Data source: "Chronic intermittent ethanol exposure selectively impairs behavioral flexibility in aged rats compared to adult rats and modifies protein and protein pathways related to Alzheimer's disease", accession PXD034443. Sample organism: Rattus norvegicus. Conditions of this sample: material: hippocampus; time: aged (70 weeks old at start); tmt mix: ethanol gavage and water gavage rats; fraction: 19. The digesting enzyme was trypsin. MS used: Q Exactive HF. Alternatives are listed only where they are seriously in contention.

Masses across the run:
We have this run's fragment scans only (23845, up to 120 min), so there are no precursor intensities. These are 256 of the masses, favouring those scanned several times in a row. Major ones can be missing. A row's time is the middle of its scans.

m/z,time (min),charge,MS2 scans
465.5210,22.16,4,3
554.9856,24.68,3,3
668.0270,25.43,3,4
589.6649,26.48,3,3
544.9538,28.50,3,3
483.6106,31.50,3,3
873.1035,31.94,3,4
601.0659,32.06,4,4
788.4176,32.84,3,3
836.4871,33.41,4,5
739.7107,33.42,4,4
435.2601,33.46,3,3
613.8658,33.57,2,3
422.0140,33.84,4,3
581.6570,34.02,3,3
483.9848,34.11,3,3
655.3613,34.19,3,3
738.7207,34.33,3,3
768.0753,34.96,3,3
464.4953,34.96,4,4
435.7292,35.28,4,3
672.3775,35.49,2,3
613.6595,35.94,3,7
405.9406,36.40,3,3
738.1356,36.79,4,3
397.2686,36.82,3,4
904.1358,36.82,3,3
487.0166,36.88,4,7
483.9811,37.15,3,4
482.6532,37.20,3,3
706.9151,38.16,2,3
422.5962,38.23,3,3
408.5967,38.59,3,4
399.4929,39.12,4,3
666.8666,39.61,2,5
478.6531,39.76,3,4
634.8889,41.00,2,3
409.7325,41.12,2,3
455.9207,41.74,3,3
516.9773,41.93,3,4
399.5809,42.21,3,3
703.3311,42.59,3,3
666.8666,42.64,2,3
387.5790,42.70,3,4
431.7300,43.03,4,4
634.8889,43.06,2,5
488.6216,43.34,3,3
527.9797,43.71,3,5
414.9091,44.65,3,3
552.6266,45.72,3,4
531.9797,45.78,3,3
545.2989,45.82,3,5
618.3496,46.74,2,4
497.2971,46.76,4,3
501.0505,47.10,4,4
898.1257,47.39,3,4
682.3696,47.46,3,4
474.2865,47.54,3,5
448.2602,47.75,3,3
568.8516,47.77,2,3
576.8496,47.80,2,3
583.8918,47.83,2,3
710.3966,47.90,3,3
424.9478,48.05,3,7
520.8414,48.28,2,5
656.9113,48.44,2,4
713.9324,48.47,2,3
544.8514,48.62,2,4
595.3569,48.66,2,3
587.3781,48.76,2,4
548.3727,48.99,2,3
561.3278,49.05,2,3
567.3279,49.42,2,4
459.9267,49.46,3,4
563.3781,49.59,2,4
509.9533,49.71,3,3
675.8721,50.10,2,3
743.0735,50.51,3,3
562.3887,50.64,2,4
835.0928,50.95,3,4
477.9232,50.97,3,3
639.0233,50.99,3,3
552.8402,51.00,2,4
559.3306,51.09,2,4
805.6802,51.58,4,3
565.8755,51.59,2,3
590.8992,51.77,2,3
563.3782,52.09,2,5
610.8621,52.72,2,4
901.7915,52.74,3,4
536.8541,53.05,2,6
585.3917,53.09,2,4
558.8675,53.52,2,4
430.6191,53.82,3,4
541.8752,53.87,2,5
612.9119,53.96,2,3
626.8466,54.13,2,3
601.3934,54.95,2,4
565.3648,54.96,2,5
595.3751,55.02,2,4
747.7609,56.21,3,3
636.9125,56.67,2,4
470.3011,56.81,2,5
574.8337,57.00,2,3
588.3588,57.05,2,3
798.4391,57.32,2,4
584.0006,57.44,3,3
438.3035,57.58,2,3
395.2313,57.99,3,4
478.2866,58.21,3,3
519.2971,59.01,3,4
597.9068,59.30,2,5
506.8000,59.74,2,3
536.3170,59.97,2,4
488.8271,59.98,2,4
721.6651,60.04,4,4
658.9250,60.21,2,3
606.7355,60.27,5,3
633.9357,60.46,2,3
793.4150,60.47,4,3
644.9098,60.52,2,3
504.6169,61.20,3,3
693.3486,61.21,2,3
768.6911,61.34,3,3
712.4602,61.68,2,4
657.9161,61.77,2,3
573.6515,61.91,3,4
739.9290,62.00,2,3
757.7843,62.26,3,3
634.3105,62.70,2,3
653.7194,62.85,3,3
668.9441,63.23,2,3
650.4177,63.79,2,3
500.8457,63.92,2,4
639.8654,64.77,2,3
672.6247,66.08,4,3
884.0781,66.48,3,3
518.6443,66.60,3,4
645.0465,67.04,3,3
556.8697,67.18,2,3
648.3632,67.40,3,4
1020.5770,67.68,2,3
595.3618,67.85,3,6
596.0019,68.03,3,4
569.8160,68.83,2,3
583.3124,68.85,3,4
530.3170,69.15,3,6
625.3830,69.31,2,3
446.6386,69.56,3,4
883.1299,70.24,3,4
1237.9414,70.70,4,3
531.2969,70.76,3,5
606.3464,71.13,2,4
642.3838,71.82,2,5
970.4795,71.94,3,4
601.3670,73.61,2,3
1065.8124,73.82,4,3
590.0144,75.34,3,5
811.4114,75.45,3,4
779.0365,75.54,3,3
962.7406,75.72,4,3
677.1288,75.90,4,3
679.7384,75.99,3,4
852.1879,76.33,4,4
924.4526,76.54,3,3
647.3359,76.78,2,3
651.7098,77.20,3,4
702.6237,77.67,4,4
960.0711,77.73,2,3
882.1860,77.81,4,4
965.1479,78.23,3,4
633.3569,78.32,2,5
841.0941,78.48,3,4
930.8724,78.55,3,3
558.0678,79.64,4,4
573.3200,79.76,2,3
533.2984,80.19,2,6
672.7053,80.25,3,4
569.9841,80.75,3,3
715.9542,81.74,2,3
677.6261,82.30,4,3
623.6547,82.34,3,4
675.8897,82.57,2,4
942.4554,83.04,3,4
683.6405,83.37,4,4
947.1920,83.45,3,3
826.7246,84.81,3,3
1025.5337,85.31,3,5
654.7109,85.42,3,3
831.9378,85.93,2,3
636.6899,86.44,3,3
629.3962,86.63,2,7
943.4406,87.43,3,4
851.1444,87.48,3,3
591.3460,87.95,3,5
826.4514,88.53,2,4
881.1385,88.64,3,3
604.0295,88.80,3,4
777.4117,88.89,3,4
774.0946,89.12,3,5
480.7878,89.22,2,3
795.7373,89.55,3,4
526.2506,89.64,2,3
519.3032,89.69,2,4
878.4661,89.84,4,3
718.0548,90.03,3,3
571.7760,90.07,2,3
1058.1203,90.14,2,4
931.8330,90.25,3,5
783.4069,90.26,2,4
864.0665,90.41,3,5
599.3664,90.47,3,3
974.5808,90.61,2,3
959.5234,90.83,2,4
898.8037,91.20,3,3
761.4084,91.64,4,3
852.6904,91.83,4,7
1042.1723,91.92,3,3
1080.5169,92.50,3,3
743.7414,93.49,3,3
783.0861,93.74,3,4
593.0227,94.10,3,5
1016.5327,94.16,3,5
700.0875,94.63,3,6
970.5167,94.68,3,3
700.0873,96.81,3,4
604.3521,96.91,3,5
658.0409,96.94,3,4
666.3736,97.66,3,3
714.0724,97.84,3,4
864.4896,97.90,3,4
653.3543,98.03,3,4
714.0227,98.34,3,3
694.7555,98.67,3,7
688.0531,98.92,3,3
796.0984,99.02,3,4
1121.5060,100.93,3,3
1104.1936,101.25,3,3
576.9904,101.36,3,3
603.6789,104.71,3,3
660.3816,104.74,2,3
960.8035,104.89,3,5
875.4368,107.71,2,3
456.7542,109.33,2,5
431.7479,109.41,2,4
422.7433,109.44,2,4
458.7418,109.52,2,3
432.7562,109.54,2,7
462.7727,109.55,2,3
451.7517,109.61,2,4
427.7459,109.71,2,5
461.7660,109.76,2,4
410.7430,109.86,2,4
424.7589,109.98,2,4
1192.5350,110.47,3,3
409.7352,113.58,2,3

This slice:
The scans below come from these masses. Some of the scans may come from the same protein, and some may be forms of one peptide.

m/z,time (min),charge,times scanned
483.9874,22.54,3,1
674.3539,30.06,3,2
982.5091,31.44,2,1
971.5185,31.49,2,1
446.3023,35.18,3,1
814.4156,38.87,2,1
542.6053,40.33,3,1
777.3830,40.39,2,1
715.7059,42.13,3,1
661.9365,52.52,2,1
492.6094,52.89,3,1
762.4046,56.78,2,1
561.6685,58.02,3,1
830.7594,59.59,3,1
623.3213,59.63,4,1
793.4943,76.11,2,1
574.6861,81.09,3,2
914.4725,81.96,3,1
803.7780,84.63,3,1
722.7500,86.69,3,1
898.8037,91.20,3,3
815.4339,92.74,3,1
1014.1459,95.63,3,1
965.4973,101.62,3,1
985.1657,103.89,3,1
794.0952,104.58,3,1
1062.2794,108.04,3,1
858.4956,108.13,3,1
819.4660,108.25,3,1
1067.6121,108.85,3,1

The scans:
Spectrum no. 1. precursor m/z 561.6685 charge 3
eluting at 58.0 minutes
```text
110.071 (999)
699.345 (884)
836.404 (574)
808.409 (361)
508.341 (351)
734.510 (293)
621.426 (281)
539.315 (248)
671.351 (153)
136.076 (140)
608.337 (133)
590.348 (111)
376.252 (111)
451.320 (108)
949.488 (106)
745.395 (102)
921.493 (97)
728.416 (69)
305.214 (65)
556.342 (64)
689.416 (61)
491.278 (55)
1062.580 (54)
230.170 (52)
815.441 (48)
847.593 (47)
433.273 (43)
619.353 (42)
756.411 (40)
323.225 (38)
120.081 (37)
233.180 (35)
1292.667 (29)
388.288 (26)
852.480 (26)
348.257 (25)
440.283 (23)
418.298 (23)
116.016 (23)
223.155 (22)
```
Fragment assignments:
451.320 y1+ +K(tmtpro)
508.341 y2+ +G
621.426 y3+ +L
734.510 y4+ +L
847.593 y5+ +I
376.252 b1+ +(tmtpro)-A
539.315 b2+ +Y
699.345 b3+ +C(cam)
836.404 b4+ +H
949.488 b5+ +I
1062.580 b6+ +L
348.257 a1+
671.351 a3+
808.409 a4+
921.493 a5+
110.071 immonium H
136.076 immonium Y
305.214 tag ion
Peptide candidates:
- (tmtpro)-AYC(cam)HILLGK(tmtpro) [very strong]

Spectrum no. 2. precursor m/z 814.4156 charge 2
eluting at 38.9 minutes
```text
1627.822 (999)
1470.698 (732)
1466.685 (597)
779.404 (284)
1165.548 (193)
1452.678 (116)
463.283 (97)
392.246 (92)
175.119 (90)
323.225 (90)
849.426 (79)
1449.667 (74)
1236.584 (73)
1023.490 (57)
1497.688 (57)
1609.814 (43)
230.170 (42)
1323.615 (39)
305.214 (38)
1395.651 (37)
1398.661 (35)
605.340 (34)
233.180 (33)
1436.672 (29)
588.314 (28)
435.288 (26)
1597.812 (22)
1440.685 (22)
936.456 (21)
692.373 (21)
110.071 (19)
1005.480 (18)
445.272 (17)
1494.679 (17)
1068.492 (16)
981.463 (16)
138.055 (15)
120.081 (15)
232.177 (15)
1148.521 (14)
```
Fragment assignments:
175.119 y1+ +R
605.340 y5+
692.373 y6+ +S
779.404 y7+ +S
981.463 y9+ +SD
1068.492 y10+ +S
1165.548 y11+ +P
1236.584 y12+ +A
392.246 b1+ +(tmtpro)-S
463.283 b2+ +A
849.426 b6+
936.456 b7+ +S
1023.490 b8+ +S
588.314 y5-NH3+
1148.521 y11-NH3+
445.272 b2-H2O+
1005.480 b8-H2O+
435.288 a2+
1627.822 precursor+
120.081 immonium F
305.214 tag ion
Peptide candidates:
- (tmtpro)-SAPSSDSSPSFVR [very strong]

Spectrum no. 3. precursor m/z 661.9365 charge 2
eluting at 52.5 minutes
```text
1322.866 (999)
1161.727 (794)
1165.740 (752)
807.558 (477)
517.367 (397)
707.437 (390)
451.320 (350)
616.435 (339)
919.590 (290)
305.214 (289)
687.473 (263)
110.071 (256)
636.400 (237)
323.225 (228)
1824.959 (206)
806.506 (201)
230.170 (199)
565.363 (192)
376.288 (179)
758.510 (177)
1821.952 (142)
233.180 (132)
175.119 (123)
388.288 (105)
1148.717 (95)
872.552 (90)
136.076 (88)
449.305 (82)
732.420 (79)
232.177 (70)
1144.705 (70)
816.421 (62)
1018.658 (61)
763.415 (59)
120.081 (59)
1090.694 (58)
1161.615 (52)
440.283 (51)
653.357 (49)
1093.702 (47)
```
Fragment assignments:
451.320 y1+ +K(tmtpro)
565.363 y2+ +N
636.400 y3+ +A
707.437 y4+ +A
806.506 y5+ +V
919.590 y6+ +L
517.367 b2+ +(tmtpro)-VL
616.435 b3+ +V
687.473 b4+ +A
758.510 b5+ +A
872.552 b6+ +N
376.288 a1+
1322.866 precursor+
305.214 tag ion
Peptide candidates:
- (tmtpro)-VLVAANK(tmtpro) [very strong]

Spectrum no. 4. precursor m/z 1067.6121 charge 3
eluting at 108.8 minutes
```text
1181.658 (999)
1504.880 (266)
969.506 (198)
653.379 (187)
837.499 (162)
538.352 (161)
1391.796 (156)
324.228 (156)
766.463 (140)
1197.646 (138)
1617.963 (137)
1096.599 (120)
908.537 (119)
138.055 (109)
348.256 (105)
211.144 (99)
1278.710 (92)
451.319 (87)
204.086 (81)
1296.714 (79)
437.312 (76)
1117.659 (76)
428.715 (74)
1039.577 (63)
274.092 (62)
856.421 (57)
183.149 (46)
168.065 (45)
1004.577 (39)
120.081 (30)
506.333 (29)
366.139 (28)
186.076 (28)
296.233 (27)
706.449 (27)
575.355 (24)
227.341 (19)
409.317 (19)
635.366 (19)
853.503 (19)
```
Fragment assignments:
451.319 y1+ +K(tmtpro)
538.352 y2+ +S
653.379 y3+ +D
766.463 y4+ +L
837.499 y5+ +A
908.537 y6+ +A
1039.577 y7+ +M
1096.599 y8+ +G
1197.646 y9+ +T
1296.714 y10+ +V
856.421 b4+
969.506 b5+ +L
1181.658 b7+ +VL
1278.710 b8+ +P
1391.796 b9+ +L
1504.880 b10+ +I
1617.963 b11+ +I
635.366 y3-H2O+
1004.577 b6-CH4SO+
1117.659 b7-CH4SO+
183.149 int LP-CO
211.144 int LP
324.228 int LPL
437.312 int LPLI
Peptide candidates:
- (tmtpro)-M(ox)LQM(diox)LVLPLIISSLVTGMAALDSK(tmtpro) [strong]

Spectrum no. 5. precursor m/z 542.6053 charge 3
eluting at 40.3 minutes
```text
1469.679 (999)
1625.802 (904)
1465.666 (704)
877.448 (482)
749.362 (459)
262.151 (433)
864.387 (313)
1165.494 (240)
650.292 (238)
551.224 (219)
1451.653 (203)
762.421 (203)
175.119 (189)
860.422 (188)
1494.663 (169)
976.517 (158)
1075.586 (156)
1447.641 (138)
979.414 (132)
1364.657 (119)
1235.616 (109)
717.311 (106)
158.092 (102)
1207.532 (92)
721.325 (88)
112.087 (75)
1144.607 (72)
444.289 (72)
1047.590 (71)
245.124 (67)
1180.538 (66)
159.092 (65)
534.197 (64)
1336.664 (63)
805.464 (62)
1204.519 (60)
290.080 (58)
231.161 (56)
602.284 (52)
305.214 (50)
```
Fragment assignments:
175.119 y1+ +R
262.151 y2+ +S
551.224 y4+ +C(cam)E
650.292 y5+ +V
749.362 y6+ +V
864.387 y7+ +D
979.414 y8+ +D
1165.494 y9+ +W
231.161 b1++ +(tmtpro)-R
762.421 b3+ +WD
877.448 b4+ +D
976.517 b5+ +V
1075.586 b6+ +V
1235.616 b7+ +C(cam)
1364.657 b8+ +E
158.092 y1-NH3+
245.124 y2-NH3+
534.197 y4-NH3+
860.422 b4-NH3+
1047.590 a6+
1336.664 a8+
1625.802 precursor+
290.080 int C(cam)E
112.087 immonium R-NH3
159.092 immonium W
305.214 tag ion
Peptide candidates:
- (tmtpro)-RWDDVVC(cam)ESR [very strong]

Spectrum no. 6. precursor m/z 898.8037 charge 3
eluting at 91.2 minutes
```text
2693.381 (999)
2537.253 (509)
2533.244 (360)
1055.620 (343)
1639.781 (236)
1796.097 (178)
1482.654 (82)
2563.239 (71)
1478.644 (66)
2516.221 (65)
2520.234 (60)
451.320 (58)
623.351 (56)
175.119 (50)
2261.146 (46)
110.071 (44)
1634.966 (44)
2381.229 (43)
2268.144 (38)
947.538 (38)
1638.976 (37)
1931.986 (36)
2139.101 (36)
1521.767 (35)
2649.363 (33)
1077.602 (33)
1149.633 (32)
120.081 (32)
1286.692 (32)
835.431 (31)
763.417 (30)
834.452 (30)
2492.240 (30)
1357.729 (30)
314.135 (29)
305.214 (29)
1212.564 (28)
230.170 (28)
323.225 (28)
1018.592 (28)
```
Fragment assignments:
175.119 y1+ +R
1055.620 y11+
1931.986 y19+
2261.146 y22+ +LSE
763.417 b4+
834.452 b5+ +A
947.538 b6+ +L
1639.781 b12+
305.214 tag ion
Peptide candidates:
- (tmtpro)-ELSEALPETPMDPITGVGVVASR plus a sodium ion in place of a proton (+21.982 Da), site not determined [weak]

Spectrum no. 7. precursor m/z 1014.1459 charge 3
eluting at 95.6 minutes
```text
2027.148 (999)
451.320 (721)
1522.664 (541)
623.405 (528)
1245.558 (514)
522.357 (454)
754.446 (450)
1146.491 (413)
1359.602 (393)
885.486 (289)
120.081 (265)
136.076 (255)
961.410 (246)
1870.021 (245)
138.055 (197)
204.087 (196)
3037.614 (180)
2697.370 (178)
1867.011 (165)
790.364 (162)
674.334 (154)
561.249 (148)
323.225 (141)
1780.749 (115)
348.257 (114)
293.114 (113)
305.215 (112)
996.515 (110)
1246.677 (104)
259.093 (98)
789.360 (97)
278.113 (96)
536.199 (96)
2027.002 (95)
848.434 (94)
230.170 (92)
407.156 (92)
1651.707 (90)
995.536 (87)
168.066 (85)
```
Fragment assignments: no ion series assigned
Peptide candidates: no reliable match

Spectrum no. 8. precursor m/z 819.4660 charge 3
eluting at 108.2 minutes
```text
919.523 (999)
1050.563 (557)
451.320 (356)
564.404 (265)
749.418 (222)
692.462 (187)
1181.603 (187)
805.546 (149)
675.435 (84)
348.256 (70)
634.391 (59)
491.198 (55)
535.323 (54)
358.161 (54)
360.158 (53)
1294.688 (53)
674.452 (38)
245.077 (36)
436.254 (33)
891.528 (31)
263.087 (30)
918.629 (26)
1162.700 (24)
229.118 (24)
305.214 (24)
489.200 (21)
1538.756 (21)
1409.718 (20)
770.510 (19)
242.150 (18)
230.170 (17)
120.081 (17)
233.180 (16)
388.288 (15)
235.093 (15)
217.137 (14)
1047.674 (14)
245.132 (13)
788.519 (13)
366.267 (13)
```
Fragment assignments:
451.320 y1+ +K(tmtpro)
564.404 y2+ +L
692.462 y3+ +Q
805.546 y4+ +L
918.629 y5+ +L
1047.674 y6+ +E
1162.700 y7+ +D
436.254 b1+ +(tmtpro)-M
535.323 b2+ +V
634.391 b3+ +V
749.418 b4+ +D
919.523 b6+ +AV
1050.563 b7+ +M
1181.603 b8+ +M
1294.688 b9+ +L
1409.718 b10+ +D
1538.756 b11+ +E
674.452 y3-H2O+
675.435 y3-NH3+
788.519 y4-NH3+
891.528 a6+
217.137 int ML-CO
229.118 int LD
235.093 int MM-CO
242.150 int LQ
245.077 int DE
245.132 int ML
263.087 int MM
358.161 int LDE
360.158 int MLD
489.200 int MLDE
491.198 int MMLD
305.214 tag ion
Peptide candidates:
- (tmtpro)-MVVDAVMMLDELLQLK(tmtpro) [very strong]

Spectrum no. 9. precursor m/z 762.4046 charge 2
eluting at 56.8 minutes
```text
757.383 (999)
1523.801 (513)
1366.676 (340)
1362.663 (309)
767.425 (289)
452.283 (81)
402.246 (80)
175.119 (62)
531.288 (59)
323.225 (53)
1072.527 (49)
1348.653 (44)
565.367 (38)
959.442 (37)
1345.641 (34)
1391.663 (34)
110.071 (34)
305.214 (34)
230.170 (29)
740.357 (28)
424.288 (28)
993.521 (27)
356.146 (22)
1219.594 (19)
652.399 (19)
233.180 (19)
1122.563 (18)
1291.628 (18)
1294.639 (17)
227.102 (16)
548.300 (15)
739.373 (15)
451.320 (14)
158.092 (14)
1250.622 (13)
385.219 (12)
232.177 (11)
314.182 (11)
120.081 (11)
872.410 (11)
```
Fragment assignments:
175.119 y1+ +R
402.246 y4+ +AGV
531.288 y5+ +E
757.383 y7+ +PE
872.410 y8+ +D
959.442 y9+ +S
1072.527 y10+ +I
452.283 b1+ +(tmtpro)-F
565.367 b2+ +I
652.399 b3+ +S
767.425 b4+ +D
993.521 b6+ +PE
1122.563 b7+ +E
1250.622 b9+ +AG
158.092 y1-NH3+
314.182 y3-NH3+
385.219 y4-NH3+
739.373 y7-H2O+
740.357 y7-NH3+
424.288 a1+
1523.801 precursor+
227.102 int PE
356.146 int PEE
120.081 immonium F
305.214 tag ion
Peptide candidates:
- (tmtpro)-FISDPEEAGVR [very strong]

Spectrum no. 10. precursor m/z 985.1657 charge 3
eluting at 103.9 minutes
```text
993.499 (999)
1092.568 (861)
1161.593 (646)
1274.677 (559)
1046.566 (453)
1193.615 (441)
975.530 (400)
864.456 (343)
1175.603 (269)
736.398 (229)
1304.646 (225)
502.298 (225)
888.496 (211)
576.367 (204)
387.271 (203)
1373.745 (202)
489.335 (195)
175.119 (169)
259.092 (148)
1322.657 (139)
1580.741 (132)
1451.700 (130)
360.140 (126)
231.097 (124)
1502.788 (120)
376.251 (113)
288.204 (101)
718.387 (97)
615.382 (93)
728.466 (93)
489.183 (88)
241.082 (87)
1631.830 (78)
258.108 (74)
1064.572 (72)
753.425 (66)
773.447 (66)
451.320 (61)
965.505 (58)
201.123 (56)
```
Fragment assignments:
175.119 y1+ +R
288.204 y2+ +L
387.271 y3+ +V
502.298 y4+ +D
615.382 y5+ +L
728.466 y6+ +L
888.496 y7+ +C(cam)
975.530 y8+ +S
1046.566 y9+ +A
1161.593 y10+ +D
1274.677 y11+ +L
1373.745 y12+ +V
1502.788 y13+ +E
1631.830 y14+ +E
376.251 b1+ +(tmtpro)-A
489.335 b2+ +L
576.367 b3+ +S
736.398 b4+ +C(cam)
864.456 b5+ +Q
993.499 b6+ +E
1092.568 b7+ +V
1193.615 b8+ +T
1322.657 b9+ +E
1451.700 b10+ +E
1580.741 b11+ +E
718.387 b4-H2O+
1175.603 b8-H2O+
1304.646 b9-H2O+
965.505 a6+
1064.572 a7+
201.123 int LS
231.097 int TE
241.082 int EE-H2O
258.108 int QE
259.092 int EE
360.140 int TEE
489.183 int TEEE
Peptide candidates:
- (tmtpro)-ALSC(cam)QEVTEEEVLDASC(cam)LLDVLR [very strong]

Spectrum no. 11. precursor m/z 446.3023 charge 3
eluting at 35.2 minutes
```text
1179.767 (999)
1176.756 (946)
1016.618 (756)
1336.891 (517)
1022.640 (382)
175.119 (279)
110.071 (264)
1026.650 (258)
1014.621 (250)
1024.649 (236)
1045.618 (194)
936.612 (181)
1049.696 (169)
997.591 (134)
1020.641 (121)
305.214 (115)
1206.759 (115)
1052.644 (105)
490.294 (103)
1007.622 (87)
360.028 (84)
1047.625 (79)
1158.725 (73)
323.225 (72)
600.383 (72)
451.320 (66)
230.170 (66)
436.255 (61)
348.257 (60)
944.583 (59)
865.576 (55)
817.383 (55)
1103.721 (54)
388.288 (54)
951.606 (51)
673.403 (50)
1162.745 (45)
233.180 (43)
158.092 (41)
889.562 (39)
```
Fragment assignments:
175.119 y1+ +R
600.383 y6+
865.576 b3+ +(tmtpro)-K(tmtpro)GA
936.612 b4+ +A
1049.696 b5+ +L
158.092 y1-NH3+
1336.891 precursor+
305.214 tag ion
Peptide candidates:
- (tmtpro)-K(tmtpro)GAALIR [moderate]
- (tmtpro)-K(tmtpro)GAAILR [very weak]

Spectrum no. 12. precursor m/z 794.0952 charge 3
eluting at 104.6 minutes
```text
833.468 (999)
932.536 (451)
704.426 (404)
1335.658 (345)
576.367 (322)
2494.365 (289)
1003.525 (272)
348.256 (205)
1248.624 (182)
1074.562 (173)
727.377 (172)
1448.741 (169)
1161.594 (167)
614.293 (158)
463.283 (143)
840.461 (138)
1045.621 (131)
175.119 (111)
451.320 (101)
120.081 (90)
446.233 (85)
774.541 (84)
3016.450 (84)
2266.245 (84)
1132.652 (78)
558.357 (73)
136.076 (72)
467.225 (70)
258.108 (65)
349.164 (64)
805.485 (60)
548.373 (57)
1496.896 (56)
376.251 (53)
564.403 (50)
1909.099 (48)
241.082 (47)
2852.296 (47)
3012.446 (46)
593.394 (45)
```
Fragment assignments:
175.119 y1+ +R
467.225 y3+ +YE
614.293 y4+ +F
727.377 y5+ +L
840.461 y6+ +L
1003.525 y7+ +Y
1074.562 y8+ +A
1161.594 y9+ +S
1248.624 y10+ +S
1335.658 y11+ +S
1448.741 y12+ +L
376.251 b1+ +(tmtpro)-A
463.283 b2+ +S
576.367 b3+ +L
704.426 b4+ +Q
833.468 b5+ +E
932.536 b6+ +V
1045.621 b7+ +L
1132.652 b8+ +S
558.357 b3-H2O+
348.256 a1+
548.373 a3+
258.108 int QE
120.081 immonium F
136.076 immonium Y
Peptide candidates:
- (tmtpro)-ASLQEVLSSSAYLLFYER [very strong]

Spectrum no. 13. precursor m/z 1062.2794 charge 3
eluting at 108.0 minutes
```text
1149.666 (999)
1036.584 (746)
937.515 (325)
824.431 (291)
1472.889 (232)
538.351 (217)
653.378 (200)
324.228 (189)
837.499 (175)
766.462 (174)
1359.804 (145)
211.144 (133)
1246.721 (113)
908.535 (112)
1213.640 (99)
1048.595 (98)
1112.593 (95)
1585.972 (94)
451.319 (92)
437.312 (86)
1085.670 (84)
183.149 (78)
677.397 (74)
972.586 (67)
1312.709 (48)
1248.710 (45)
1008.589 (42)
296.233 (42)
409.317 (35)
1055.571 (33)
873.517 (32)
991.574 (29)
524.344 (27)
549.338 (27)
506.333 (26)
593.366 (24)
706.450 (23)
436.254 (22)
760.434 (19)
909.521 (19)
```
Against scan 4, this peptide measures about 16.00 Da lighter. Recurring here: that scan's y1+, y2+, y3+, y4+, y5+ and y6+.
Fragment assignments:
451.319 y1+ +K(tmtpro)
538.351 y2+ +S
653.378 y3+ +D
766.462 y4+ +L
837.499 y5+ +A
908.535 y6+ +A
1055.571 y7+ +M(ox)
1112.593 y8+ +G
1213.640 y9+ +T
1312.709 y10+ +V
436.254 b1+ +(tmtpro)-M
549.338 b2+ +L
677.397 b3+ +Q
824.431 b4+ +M(ox)
937.515 b5+ +L
1036.584 b6+ +V
1149.666 b7+ +L
1246.721 b8+ +P
1359.804 b9+ +L
1472.889 b10+ +I
1585.972 b11+ +I
991.574 y7-CH4SO+
1048.595 y8-CH4SO+
1248.710 y10-CH4SO+
760.434 b4-CH4SO+
873.517 b5-CH4SO+
972.586 b6-CH4SO+
1085.670 b7-CH4SO+
909.521 a5+
1008.589 a6+
183.149 int LP-CO
211.144 int LP
324.228 int LPL
437.312 int LPLI
524.344 int PLIIS
Peptide candidates:
- (tmtpro)-MLQM(ox)LVLPLIISSLVTGM(ox)AALDSK(tmtpro) [very strong]

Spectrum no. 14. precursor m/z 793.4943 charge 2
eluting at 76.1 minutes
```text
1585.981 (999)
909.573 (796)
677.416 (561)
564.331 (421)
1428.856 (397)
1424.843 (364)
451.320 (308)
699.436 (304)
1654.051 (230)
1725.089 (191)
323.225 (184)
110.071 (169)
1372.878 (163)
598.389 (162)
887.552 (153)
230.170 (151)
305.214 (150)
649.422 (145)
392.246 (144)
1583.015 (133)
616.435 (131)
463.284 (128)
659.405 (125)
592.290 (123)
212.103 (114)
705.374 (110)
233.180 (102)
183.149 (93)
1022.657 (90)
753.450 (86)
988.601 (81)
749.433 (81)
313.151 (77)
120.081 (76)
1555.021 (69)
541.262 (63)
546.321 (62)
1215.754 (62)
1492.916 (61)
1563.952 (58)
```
Fragment assignments:
451.320 y1+ +K(tmtpro)
598.389 y2+ +F
699.436 y3+ +T
909.573 y5+ +PI
1022.657 y6+ +L
392.246 b1+ +(tmtpro)-S
463.284 b2+ +A
564.331 b3+ +T
677.416 b4+ +L
887.552 b6+ +PI
988.601 b7+ +T
546.321 b3-H2O+
659.405 b4-H2O+
649.422 a4+
1585.981 precursor+
120.081 immonium F
305.214 tag ion
Peptide candidates:
- (tmtpro)-SATLPITFK(tmtpro) [very strong]

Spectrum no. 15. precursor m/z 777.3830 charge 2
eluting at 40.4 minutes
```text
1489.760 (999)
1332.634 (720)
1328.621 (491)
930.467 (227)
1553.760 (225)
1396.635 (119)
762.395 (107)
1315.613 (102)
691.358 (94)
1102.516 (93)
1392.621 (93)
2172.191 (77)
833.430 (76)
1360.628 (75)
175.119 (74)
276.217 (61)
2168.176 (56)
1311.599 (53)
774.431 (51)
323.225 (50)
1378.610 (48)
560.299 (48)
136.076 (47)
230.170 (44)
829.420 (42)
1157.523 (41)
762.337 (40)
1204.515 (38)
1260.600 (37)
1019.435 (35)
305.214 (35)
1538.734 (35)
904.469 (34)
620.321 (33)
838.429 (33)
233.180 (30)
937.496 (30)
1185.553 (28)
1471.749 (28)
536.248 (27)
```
Fragment assignments:
175.119 y1+ +R
829.420 y6+
930.467 y7+ +T
1102.516 y9+ +GD
838.429 b5+
536.248 y4-NH3+
560.299 b3-CH4SO+
774.431 b5-CH4SO+
937.496 b6-CH4SO+
1553.760 precursor+
136.076 immonium Y
305.214 tag ion
Peptide candidates:
- (tmtpro)-M(ox)GDTLYSQYR [strong]

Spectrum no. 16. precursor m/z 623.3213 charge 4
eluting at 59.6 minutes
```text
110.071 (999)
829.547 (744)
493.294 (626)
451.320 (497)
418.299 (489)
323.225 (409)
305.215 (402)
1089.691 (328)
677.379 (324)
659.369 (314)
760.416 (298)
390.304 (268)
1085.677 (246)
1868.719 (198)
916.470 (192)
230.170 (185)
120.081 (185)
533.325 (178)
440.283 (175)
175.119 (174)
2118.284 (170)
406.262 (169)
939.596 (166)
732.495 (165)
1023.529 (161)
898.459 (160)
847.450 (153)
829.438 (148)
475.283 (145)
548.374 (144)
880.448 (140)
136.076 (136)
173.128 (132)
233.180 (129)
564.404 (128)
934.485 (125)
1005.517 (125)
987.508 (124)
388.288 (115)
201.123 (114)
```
Fragment assignments:
406.262 b1+ +(tmtpro)-T
493.294 b2+ +S
677.379 b4+ +PS
1023.529 b8+
201.123 y2-H2O+
475.283 b2-H2O+
659.369 b4-H2O+
760.416 b5-H2O+
847.450 b6-H2O+
934.485 b7-H2O+
1005.517 b8-H2O+
305.215 tag ion
Peptide candidates:
- (tmtpro)-TSPSTSSAVTPPPVGNQSGQSIS [weak]

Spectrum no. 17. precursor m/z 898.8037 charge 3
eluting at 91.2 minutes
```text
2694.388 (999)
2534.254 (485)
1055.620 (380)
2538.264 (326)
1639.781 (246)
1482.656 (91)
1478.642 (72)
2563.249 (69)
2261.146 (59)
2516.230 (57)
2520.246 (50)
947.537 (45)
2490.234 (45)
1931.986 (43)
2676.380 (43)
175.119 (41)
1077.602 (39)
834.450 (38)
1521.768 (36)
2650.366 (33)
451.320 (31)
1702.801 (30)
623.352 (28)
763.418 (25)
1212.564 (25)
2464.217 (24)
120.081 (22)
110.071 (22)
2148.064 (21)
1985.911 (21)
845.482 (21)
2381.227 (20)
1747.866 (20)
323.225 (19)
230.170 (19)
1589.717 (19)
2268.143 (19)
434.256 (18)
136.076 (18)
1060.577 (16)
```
Fragment assignments:
175.119 y1+ +R
845.482 y9+
1055.620 y11+ +PI
1747.866 y17+
1931.986 y19+ +AL
2148.064 y21+ +SE
2261.146 y22+ +L
434.256 b1+ +(tmtpro)-E
763.418 b4+ +LSE
834.450 b5+ +A
947.537 b6+ +L
1639.781 b12+
2694.388 precursor+
Peptide candidates:
- (tmtpro)-ELSEALPETPMDPITGVGVVASR and a sodium ion in place of a proton (+21.982 Da), position not fixed by the fragments [weak]

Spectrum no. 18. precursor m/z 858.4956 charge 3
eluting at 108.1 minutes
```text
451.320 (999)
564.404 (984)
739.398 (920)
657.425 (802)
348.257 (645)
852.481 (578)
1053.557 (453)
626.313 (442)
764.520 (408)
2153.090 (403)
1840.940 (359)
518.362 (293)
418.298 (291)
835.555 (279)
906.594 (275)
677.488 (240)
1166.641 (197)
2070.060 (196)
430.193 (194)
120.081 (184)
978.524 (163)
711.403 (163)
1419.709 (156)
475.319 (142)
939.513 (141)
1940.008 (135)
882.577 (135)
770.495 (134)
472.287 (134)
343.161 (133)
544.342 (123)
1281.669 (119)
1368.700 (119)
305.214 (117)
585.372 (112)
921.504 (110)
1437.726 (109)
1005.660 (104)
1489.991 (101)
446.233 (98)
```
Fragment assignments:
451.320 y1+ +K(tmtpro)
564.404 y2+ +L
677.488 y3+ +L
764.520 y4+ +S
835.555 y5+ +A
906.594 y6+ +A
1005.660 y7+ +V
418.298 b1+ +(tmtpro)-I
475.319 b2+ +G
626.313 b3+ +C(triox)
739.398 b4+ +L
852.481 b5+ +L
939.513 b6+ +S
1053.557 b8+ +GG
1166.641 b9+ +L
1281.669 b10+ +D
1368.700 b11+ +S
921.504 b6-H2O+
978.524 b7-H2O+
1437.726 b12-H2O+
711.403 a4+
343.161 int GGLD
305.214 tag ion
Peptide candidates:
- (tmtpro)-IGC(triox)LLSGGLDSSLVAASLLK(tmtpro) [strong]

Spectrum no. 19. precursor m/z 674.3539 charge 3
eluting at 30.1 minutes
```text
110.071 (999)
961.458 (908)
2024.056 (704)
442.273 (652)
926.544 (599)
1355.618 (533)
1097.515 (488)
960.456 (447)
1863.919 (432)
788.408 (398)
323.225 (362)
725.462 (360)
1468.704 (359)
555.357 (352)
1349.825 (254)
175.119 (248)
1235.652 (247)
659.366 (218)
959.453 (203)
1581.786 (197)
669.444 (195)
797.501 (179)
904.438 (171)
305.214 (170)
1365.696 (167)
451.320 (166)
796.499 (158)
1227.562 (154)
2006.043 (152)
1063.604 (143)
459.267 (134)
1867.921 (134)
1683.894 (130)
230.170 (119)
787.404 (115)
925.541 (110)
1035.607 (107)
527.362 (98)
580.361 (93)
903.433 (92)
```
Fragment assignments:
175.119 y1+ +R
459.267 y5+
787.404 y8+ +EAQ
959.453 y10+ +GD
442.273 b1+ +(tmtpro)-H
555.357 b2+ +L
725.462 b4+ +LG
796.499 b5+ +A
925.541 b6+ +E
527.362 a2+
110.071 immonium H
305.214 tag ion
Peptide candidates:
- (tmtpro)-HLLGAEHGDEAQGGGLR [very strong]

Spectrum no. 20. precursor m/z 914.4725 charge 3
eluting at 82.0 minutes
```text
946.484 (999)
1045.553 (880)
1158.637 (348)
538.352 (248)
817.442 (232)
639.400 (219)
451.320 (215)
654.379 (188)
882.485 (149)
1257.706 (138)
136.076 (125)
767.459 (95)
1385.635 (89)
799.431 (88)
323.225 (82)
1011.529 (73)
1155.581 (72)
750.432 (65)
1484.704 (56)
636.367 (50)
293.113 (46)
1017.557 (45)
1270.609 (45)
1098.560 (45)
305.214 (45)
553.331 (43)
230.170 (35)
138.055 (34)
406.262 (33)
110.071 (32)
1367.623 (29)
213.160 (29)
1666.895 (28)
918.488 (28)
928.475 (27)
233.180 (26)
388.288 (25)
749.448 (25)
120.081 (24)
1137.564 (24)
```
Fragment assignments:
451.320 y1+ +K(tmtpro)
538.352 y2+ +S
639.400 y3+ +T
767.459 y4+ +Q
882.485 y5+ +D
1011.529 y6+ +E
1098.560 y7+ +S
1155.581 y8+ +G
1270.609 y9+ +D
1385.635 y10+ +D
1484.704 y11+ +V
406.262 b1+ +(tmtpro)-T
553.331 b2+ +F
654.379 b3+ +T
817.442 b4+ +Y
946.484 b5+ +E
1045.553 b6+ +V
1158.637 b7+ +I
1257.706 b8+ +V
749.448 y4-H2O+
750.432 y4-NH3+
1137.564 y8-H2O+
1367.623 y10-H2O+
636.367 b3-H2O+
799.431 b4-H2O+
928.475 b5-H2O+
918.488 a5+
1017.557 a6+
213.160 int VI
293.113 int YE
120.081 immonium F
136.076 immonium Y
305.214 tag ion
Peptide candidates:
- (tmtpro)-TFTYEVIVVDDGSEDQTSK(tmtpro) [very strong]

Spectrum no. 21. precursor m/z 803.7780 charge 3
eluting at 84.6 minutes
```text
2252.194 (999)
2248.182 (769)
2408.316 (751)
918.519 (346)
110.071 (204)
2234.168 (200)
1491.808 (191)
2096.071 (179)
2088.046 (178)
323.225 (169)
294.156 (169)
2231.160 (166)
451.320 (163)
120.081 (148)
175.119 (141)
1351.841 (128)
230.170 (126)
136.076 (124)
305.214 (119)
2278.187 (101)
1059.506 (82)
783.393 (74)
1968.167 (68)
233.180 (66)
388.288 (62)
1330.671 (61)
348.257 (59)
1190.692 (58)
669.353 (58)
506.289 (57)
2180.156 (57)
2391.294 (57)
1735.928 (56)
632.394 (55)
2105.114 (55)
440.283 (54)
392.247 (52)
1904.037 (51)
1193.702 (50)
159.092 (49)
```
Fragment assignments:
175.119 y1+ +R
918.519 y7+
1904.037 y12+
392.247 b1+ +(tmtpro)-S
506.289 b2+ +N
669.353 b3+ +Y
783.393 b4+ +N
1059.506 b6+ +FE
1491.808 b7+ +K(tmtpro)
1735.928 b9+ +PF
120.081 immonium F
136.076 immonium Y
159.092 immonium W
305.214 tag ion
Peptide candidates:
- (tmtpro)-SNYNFEK(tmtpro)PFLWLSR [very strong]

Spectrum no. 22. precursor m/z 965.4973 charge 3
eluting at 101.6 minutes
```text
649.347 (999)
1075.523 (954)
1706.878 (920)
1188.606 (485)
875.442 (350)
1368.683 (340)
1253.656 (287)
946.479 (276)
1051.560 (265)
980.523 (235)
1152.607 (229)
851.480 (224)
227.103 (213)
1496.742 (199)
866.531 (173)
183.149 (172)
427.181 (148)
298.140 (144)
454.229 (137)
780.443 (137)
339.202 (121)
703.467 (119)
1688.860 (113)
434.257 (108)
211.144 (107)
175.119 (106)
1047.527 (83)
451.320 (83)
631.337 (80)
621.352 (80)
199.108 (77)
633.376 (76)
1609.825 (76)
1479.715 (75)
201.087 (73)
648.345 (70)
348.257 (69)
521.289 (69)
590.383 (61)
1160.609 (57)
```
Fragment assignments:
175.119 y1+ +R
633.376 y5+
780.443 y6+ +F
851.480 y7+ +A
980.523 y8+ +E
1051.560 y9+ +A
1152.607 y10+ +T
1253.656 y11+ +T
1368.683 y12+ +D
1496.742 y13+ +Q
1609.825 y14+ +L
1706.878 y15+ +P
434.257 b1+ +(tmtpro)-E
521.289 b2+ +S
649.347 b3+ +Q
875.442 b5+ +PE
946.479 b6+ +A
1075.523 b7+ +E
1188.606 b8+ +I
1479.715 y13-NH3+
1688.860 y15-H2O+
631.337 b3-H2O+
621.352 a3+
1047.527 a7+
1160.609 a8+
183.149 int IP-CO
199.108 int PE-CO
201.087 int EA
211.144 int IP
227.103 int PE
298.140 int PEA
339.202 int PLQ
427.181 int PEAE
454.229 int PLQD
Peptide candidates:
- (tmtpro)-ESQPEAEIPLQDTTAEAFTMLLR [very strong]

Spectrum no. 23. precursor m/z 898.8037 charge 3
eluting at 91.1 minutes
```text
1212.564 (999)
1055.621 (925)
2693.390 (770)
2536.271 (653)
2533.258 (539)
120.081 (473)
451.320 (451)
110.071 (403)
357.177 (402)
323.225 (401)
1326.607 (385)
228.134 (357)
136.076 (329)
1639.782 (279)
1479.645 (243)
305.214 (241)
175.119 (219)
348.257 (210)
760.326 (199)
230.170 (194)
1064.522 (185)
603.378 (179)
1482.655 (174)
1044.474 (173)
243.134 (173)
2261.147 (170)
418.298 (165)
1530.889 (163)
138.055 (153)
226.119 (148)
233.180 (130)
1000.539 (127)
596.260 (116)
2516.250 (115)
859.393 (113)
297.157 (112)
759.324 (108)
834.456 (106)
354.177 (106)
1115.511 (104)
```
Fragment assignments:
175.119 y1+ +R
1055.621 y11+
2261.147 y22+
834.456 b5+
1639.782 b12+
305.214 tag ion
Peptide candidates:
- (tmtpro)-ELSEALPETPMDPITGVGVVASR + a sodium ion in place of a proton (+21.982 Da) (site open) [very weak]
- (tmtpro)-LITQQHDRAQEQSDHALMLR [very weak]

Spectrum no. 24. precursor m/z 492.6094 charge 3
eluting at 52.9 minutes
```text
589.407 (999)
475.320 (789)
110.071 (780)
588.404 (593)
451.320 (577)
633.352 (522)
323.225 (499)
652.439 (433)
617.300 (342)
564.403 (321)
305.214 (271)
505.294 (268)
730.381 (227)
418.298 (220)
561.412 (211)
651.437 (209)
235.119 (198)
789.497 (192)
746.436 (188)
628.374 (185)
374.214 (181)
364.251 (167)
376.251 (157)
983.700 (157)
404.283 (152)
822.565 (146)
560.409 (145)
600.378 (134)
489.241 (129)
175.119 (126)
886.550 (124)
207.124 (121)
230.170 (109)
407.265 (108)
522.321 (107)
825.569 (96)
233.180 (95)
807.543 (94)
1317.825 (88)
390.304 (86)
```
Fragment assignments:
175.119 y1+ +R
374.214 y3+ +AQ
489.241 y4+ +D
617.300 y5+ +Q
730.381 y6+ +L
376.251 b1+ +(tmtpro)-A
505.294 b2+ +E
633.352 b3+ +Q
746.436 b4+ +L
305.214 tag ion
Peptide candidates:
- (tmtpro)-AEQLLQDAQR [very strong]

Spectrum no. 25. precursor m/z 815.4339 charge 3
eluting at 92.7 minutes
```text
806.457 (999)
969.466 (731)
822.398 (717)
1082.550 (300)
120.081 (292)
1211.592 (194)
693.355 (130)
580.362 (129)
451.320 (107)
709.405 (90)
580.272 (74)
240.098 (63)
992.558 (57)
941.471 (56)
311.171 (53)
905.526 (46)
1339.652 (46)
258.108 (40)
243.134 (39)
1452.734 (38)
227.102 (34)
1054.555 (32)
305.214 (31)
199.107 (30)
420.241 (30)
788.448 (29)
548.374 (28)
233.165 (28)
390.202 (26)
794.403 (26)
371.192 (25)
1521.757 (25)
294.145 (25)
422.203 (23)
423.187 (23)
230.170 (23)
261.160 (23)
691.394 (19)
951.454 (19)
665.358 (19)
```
Fragment assignments:
451.320 y1+ +K(tmtpro)
580.362 y2+ +E
709.405 y3+ +E
806.457 y4+ +P
905.526 y5+ +V
992.558 y6+ +S
420.241 b1+ +(tmtpro)-D
580.272 b2+ +C(cam)
693.355 b3+ +L
822.398 b4+ +E
969.466 b5+ +F
1082.550 b6+ +I
1211.592 b7+ +E
1339.652 b8+ +Q
1452.734 b9+ +L
691.394 y3-H2O+
788.448 y4-H2O+
951.454 b5-H2O+
1521.757 b10-H2O+
665.358 a3+
794.403 a4+
941.471 a5+
1054.555 a6+
199.107 int PE-CO
227.102 int PE
233.165 int FI-CO
240.098 int EQ-H2O
243.134 int LE
258.108 int EQ
261.160 int FI
371.192 int IEQ
390.202 int LEF
120.081 immonium F
305.214 tag ion
Peptide candidates:
- (tmtpro)-DC(cam)LEFIEQLSVPEEK(tmtpro) [very strong]

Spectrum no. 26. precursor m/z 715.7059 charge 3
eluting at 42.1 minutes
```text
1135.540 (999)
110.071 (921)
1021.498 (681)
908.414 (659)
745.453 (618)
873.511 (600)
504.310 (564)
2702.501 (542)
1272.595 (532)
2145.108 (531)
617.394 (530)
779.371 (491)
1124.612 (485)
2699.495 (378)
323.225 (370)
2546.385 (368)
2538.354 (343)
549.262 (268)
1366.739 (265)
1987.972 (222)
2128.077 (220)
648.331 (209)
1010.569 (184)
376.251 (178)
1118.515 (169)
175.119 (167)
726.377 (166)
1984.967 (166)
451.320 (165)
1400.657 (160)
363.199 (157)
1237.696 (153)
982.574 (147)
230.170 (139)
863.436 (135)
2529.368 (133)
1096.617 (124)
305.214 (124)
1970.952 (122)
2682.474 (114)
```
Fragment assignments:
175.119 y1+ +R
363.199 y3+ +ST
549.262 y5+ +GE
648.331 y6+ +V
779.371 y7+ +M
908.414 y8+ +E
1021.498 y9+ +L
1135.540 y10+ +N
1272.595 y11+ +H
1400.657 y12+ +Q
376.251 b1+ +(tmtpro)-A
504.310 b2+ +Q
617.394 b3+ +L
745.453 b4+ +Q
873.511 b5+ +Q
1010.569 b6+ +H
1124.612 b7+ +N
1237.696 b8+ +L
1366.739 b9+ +E
1118.515 y10-NH3+
982.574 a6+
1096.617 a7+
2145.108 precursor+
110.071 immonium H
305.214 tag ion
Peptide candidates:
- (tmtpro)-AQLQQHNLEMVGESTR [very strong]

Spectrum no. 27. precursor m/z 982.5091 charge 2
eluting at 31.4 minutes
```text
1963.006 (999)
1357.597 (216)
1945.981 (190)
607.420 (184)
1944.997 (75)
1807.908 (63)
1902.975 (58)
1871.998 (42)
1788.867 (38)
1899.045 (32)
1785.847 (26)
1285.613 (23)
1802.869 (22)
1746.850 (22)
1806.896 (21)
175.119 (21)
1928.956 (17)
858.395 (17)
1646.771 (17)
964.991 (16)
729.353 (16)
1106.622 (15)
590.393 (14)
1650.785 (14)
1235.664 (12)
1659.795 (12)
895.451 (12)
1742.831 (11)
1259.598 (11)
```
Fragment assignments:
175.119 y1+ +R
607.420 y2+ +K(tmtpro)
1106.622 y7+
1235.664 y8+ +E
729.353 b3+ +(tmtpro)-C(cam)LE(na)
858.395 b4+ +E
1357.597 b9+
895.451 b10++ +K(tmtpro)
590.393 y2-NH3+
Peptide candidates:
- (tmtpro)-C(cam)LEENNGVDK(tmtpro)R with a sodium ion in place of a proton (+21.982 Da) (unlocalised) [very weak]
- (tmtpro)-C(cam)IEENNGVDK(tmtpro)R + a sodium ion in place of a proton (+21.982 Da) (site open) [very weak]

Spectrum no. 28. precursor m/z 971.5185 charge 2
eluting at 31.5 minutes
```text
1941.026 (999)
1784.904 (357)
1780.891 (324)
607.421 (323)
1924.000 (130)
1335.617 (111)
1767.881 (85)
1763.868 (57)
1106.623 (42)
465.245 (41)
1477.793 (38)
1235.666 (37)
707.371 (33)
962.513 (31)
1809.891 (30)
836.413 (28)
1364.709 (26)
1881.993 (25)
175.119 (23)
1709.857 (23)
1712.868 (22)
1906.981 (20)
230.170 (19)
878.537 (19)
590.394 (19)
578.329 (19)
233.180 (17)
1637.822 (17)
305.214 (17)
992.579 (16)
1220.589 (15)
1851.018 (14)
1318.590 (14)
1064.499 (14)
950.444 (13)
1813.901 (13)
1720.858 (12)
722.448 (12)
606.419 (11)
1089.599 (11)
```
Fragment assignments:
175.119 y1+ +R
607.421 y2+ +K(tmtpro)
722.448 y3+ +D
878.537 y5+ +GV
992.579 y6+ +N
1106.623 y7+ +N
1235.666 y8+ +E
1364.709 y9+ +E
1477.793 y10+ +L
465.245 b1+ +(tmtpro)-C(cam)
578.329 b2+ +L
707.371 b3+ +E
836.413 b4+ +E
1064.499 b6+ +NN
1220.589 b8+ +GV
1335.617 b9+ +D
590.394 y2-NH3+
1089.599 y7-NH3+
1318.590 b9-NH3+
962.513 precursor-H2O++
305.214 tag ion
Peptide candidates:
- (tmtpro)-C(cam)LEENNGVDK(tmtpro)R [weak]
- (tmtpro)-C(cam)IEENNGVDK(tmtpro)R [weak]

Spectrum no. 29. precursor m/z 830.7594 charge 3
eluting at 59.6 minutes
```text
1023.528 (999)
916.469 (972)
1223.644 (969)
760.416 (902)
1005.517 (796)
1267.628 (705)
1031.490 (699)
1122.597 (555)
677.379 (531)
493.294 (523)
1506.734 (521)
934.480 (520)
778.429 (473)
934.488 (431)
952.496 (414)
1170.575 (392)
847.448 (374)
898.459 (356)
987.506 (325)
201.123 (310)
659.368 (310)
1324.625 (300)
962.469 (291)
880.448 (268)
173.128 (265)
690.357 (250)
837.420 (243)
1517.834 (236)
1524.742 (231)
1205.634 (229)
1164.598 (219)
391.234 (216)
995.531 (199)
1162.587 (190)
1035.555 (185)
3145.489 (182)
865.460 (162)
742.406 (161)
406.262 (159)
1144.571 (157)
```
Fragment assignments:
1170.575 y12+
1267.628 y13+ +P
406.262 b1+ +(tmtpro)-T
493.294 b2+ +S
677.379 b4+ +PS
778.429 b5+ +T
865.460 b6+ +S
952.496 b7+ +S
1023.528 b8+ +A
1122.597 b9+ +V
1223.644 b10+ +T
201.123 y2-H2O+
659.368 b4-H2O+
760.416 b5-H2O+
847.448 b6-H2O+
934.480 b7-H2O+
1005.517 b8-H2O+
1205.634 b10-H2O+
995.531 a8+
391.234 int PPPV
Peptide candidates:
- (tmtpro)-TSPSTSSAVTPPPVGNQSGQSIS [strong]

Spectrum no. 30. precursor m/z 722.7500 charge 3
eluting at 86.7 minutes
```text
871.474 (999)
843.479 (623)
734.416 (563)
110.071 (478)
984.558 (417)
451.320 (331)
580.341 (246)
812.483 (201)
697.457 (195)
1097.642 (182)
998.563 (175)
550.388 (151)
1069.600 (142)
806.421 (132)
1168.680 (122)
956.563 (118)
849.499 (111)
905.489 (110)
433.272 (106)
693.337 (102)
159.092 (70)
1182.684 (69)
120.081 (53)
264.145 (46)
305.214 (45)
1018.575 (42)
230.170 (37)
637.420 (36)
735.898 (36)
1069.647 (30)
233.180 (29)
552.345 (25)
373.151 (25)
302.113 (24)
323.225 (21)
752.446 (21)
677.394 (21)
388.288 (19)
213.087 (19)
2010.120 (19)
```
Fragment assignments:
451.320 y1+ +K(tmtpro)
550.388 y2+ +V
697.457 y3+ +F
812.483 y4+ +D
998.563 y5+ +W
1069.600 y6+ +A
1182.684 y7+ +L
433.272 b1+ +(tmtpro)-Q
580.341 b2+ +F
677.394 b3+ +P
734.416 b4+ +G
871.474 b5+ +H
984.558 b6+ +L
1097.642 b7+ +L
1168.680 b8+ +A
552.345 a2+
843.479 a5+
956.563 a6+
1069.647 a7+
302.113 int WD
373.151 int AWD
110.071 immonium H
120.081 immonium F
159.092 immonium W
305.214 tag ion
Peptide candidates:
- (tmtpro)-QFPGHLLAWDFVK(tmtpro) [very strong]

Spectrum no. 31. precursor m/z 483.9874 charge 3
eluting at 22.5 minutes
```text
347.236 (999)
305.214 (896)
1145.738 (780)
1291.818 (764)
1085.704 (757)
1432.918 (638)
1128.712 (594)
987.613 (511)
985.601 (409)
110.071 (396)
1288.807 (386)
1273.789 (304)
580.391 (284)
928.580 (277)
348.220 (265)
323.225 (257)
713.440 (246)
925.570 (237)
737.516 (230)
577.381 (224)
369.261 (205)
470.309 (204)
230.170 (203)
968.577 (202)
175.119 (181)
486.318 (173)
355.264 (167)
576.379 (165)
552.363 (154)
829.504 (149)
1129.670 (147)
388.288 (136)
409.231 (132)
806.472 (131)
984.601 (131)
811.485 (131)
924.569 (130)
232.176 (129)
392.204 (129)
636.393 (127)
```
Fragment assignments: no ion series assigned
Peptide candidates: no peptide assigned

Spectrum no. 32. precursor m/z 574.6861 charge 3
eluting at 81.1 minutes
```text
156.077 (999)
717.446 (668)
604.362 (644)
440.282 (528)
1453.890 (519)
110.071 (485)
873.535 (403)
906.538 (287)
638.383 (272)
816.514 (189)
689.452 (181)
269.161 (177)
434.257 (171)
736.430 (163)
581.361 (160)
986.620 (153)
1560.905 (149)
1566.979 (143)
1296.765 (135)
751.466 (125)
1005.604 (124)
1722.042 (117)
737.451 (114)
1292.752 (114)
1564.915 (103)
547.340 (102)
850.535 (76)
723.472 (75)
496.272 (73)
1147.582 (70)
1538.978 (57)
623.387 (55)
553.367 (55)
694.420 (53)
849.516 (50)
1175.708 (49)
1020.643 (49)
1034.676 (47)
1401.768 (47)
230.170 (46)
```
Fragment assignments: no ion series assigned
Peptide candidates: unknown

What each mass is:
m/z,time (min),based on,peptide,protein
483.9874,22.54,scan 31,unlabelled,-
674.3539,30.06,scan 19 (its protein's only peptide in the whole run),(tmtpro)-HLLGAEHGDEAQGGGLR,Wdr18 (rests on one peptide)
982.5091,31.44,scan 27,(tmtpro)-C(cam)LEENNGVDK(tmtpro)R + a sodium ion in place of a proton (+21.982 Da) (site open) (only a guess),"Slc1a3, if the peptide is right"
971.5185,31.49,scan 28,(tmtpro)-C(cam)LEENNGVDK(tmtpro)R (I or L uncertain),Slc1a3
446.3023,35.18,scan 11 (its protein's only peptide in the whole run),(tmtpro)-K(tmtpro)GAALIR (I or L uncertain),Trhde (rests on one peptide)
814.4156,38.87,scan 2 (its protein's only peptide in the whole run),(tmtpro)-SAPSSDSSPSFVR,Samd14 (rests on one peptide)
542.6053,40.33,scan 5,(tmtpro)-RWDDVVC(cam)ESR,Lamb2
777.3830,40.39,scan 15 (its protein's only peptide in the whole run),(tmtpro)-M(ox)GDTLYSQYR,Emb (rests on one peptide)
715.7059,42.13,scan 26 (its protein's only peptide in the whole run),(tmtpro)-AQLQQHNLEMVGESTR,Usf2 (rests on one peptide)
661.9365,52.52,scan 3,(tmtpro)-VLVAANK(tmtpro),Heatr5b
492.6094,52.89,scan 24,(tmtpro)-AEQLLQDAQR,Lamb2
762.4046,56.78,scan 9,(tmtpro)-FISDPEEAGVR,Napepld
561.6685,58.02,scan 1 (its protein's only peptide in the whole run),(tmtpro)-AYC(cam)HILLGK(tmtpro),Sugt1 (rests on one peptide)
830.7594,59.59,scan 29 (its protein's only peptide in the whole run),(tmtpro)-TSPSTSSAVTPPPVGNQSGQSIS,Atp2b4 (rests on one peptide)
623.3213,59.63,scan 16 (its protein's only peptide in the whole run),(tmtpro)-TSPSTSSAVTPPPVGNQSGQSIS (uncertain),"Atp2b4, if the peptide is right (rests on one peptide)"
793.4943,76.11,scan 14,(tmtpro)-SATLPITFK(tmtpro),Slc1a3
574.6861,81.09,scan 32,unlabelled,-
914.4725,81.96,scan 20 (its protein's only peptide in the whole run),(tmtpro)-TFTYEVIVVDDGSEDQTSK(tmtpro),Alg5 (rests on one peptide)
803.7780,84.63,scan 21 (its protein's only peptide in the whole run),(tmtpro)-SNYNFEK(tmtpro)PFLWLSR,GTP-binding nuclear protein Ran (A6IIQ5) (rests on one peptide)
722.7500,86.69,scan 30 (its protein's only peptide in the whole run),(tmtpro)-QFPGHLLAWDFVK(tmtpro),Lnpep (rests on one peptide)
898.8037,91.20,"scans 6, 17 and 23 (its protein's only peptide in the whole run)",(tmtpro)-ELSEALPETPMDPITGVGVVASR with a sodium ion in place of a proton (+21.982 Da); the site is not settled (only a guess),"Mvb12b, if the peptide is right (rests on one peptide)"
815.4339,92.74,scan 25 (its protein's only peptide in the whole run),(tmtpro)-DC(cam)LEFIEQLSVPEEK(tmtpro),Tbc1d23 (rests on one peptide)
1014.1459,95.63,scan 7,unlabelled,-
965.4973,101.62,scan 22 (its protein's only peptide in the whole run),(tmtpro)-ESQPEAEIPLQDTTAEAFTMLLR,Btbd9 (rests on one peptide)
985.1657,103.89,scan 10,(tmtpro)-ALSC(cam)QEVTEEEVLDASC(cam)LLDVLR,Usp30
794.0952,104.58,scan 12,(tmtpro)-ASLQEVLSSSAYLLFYER,Usp30
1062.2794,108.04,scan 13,(tmtpro)-MLQM(ox)LVLPLIISSLVTGM(ox)AALDSK(tmtpro),Slc1a3
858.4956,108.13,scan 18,(tmtpro)-IGC(triox)LLSGGLDSSLVAASLLK(tmtpro),Asns
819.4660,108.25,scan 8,(tmtpro)-MVVDAVMMLDELLQLK(tmtpro),Cct7
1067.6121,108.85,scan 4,(tmtpro)-M(ox)LQM(diox)LVLPLIISSLVTGMAALDSK(tmtpro),Slc1a3

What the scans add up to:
- Scans 4, 13, 14 and 28: 3 peptides of Excitatory amino acid transporter 1 (Slc1a3, P24942). These scans cover residues 91-114 and 366-385 of its 543 residues. Scan 27 may belong here too.
- Scans 5 and 24: 2 peptides of Laminin subunit beta-2 (Lamb2, P15800). These scans cover residues 199-208 and 1586-1595 of its 1801 residues.
- Scans 10 and 12: 2 peptides of Ubiquitin carboxyl-terminal hydrolase 30 (Usp30, D3ZPG5). These scans cover residues 126-148 and 484-501 of its 517 residues.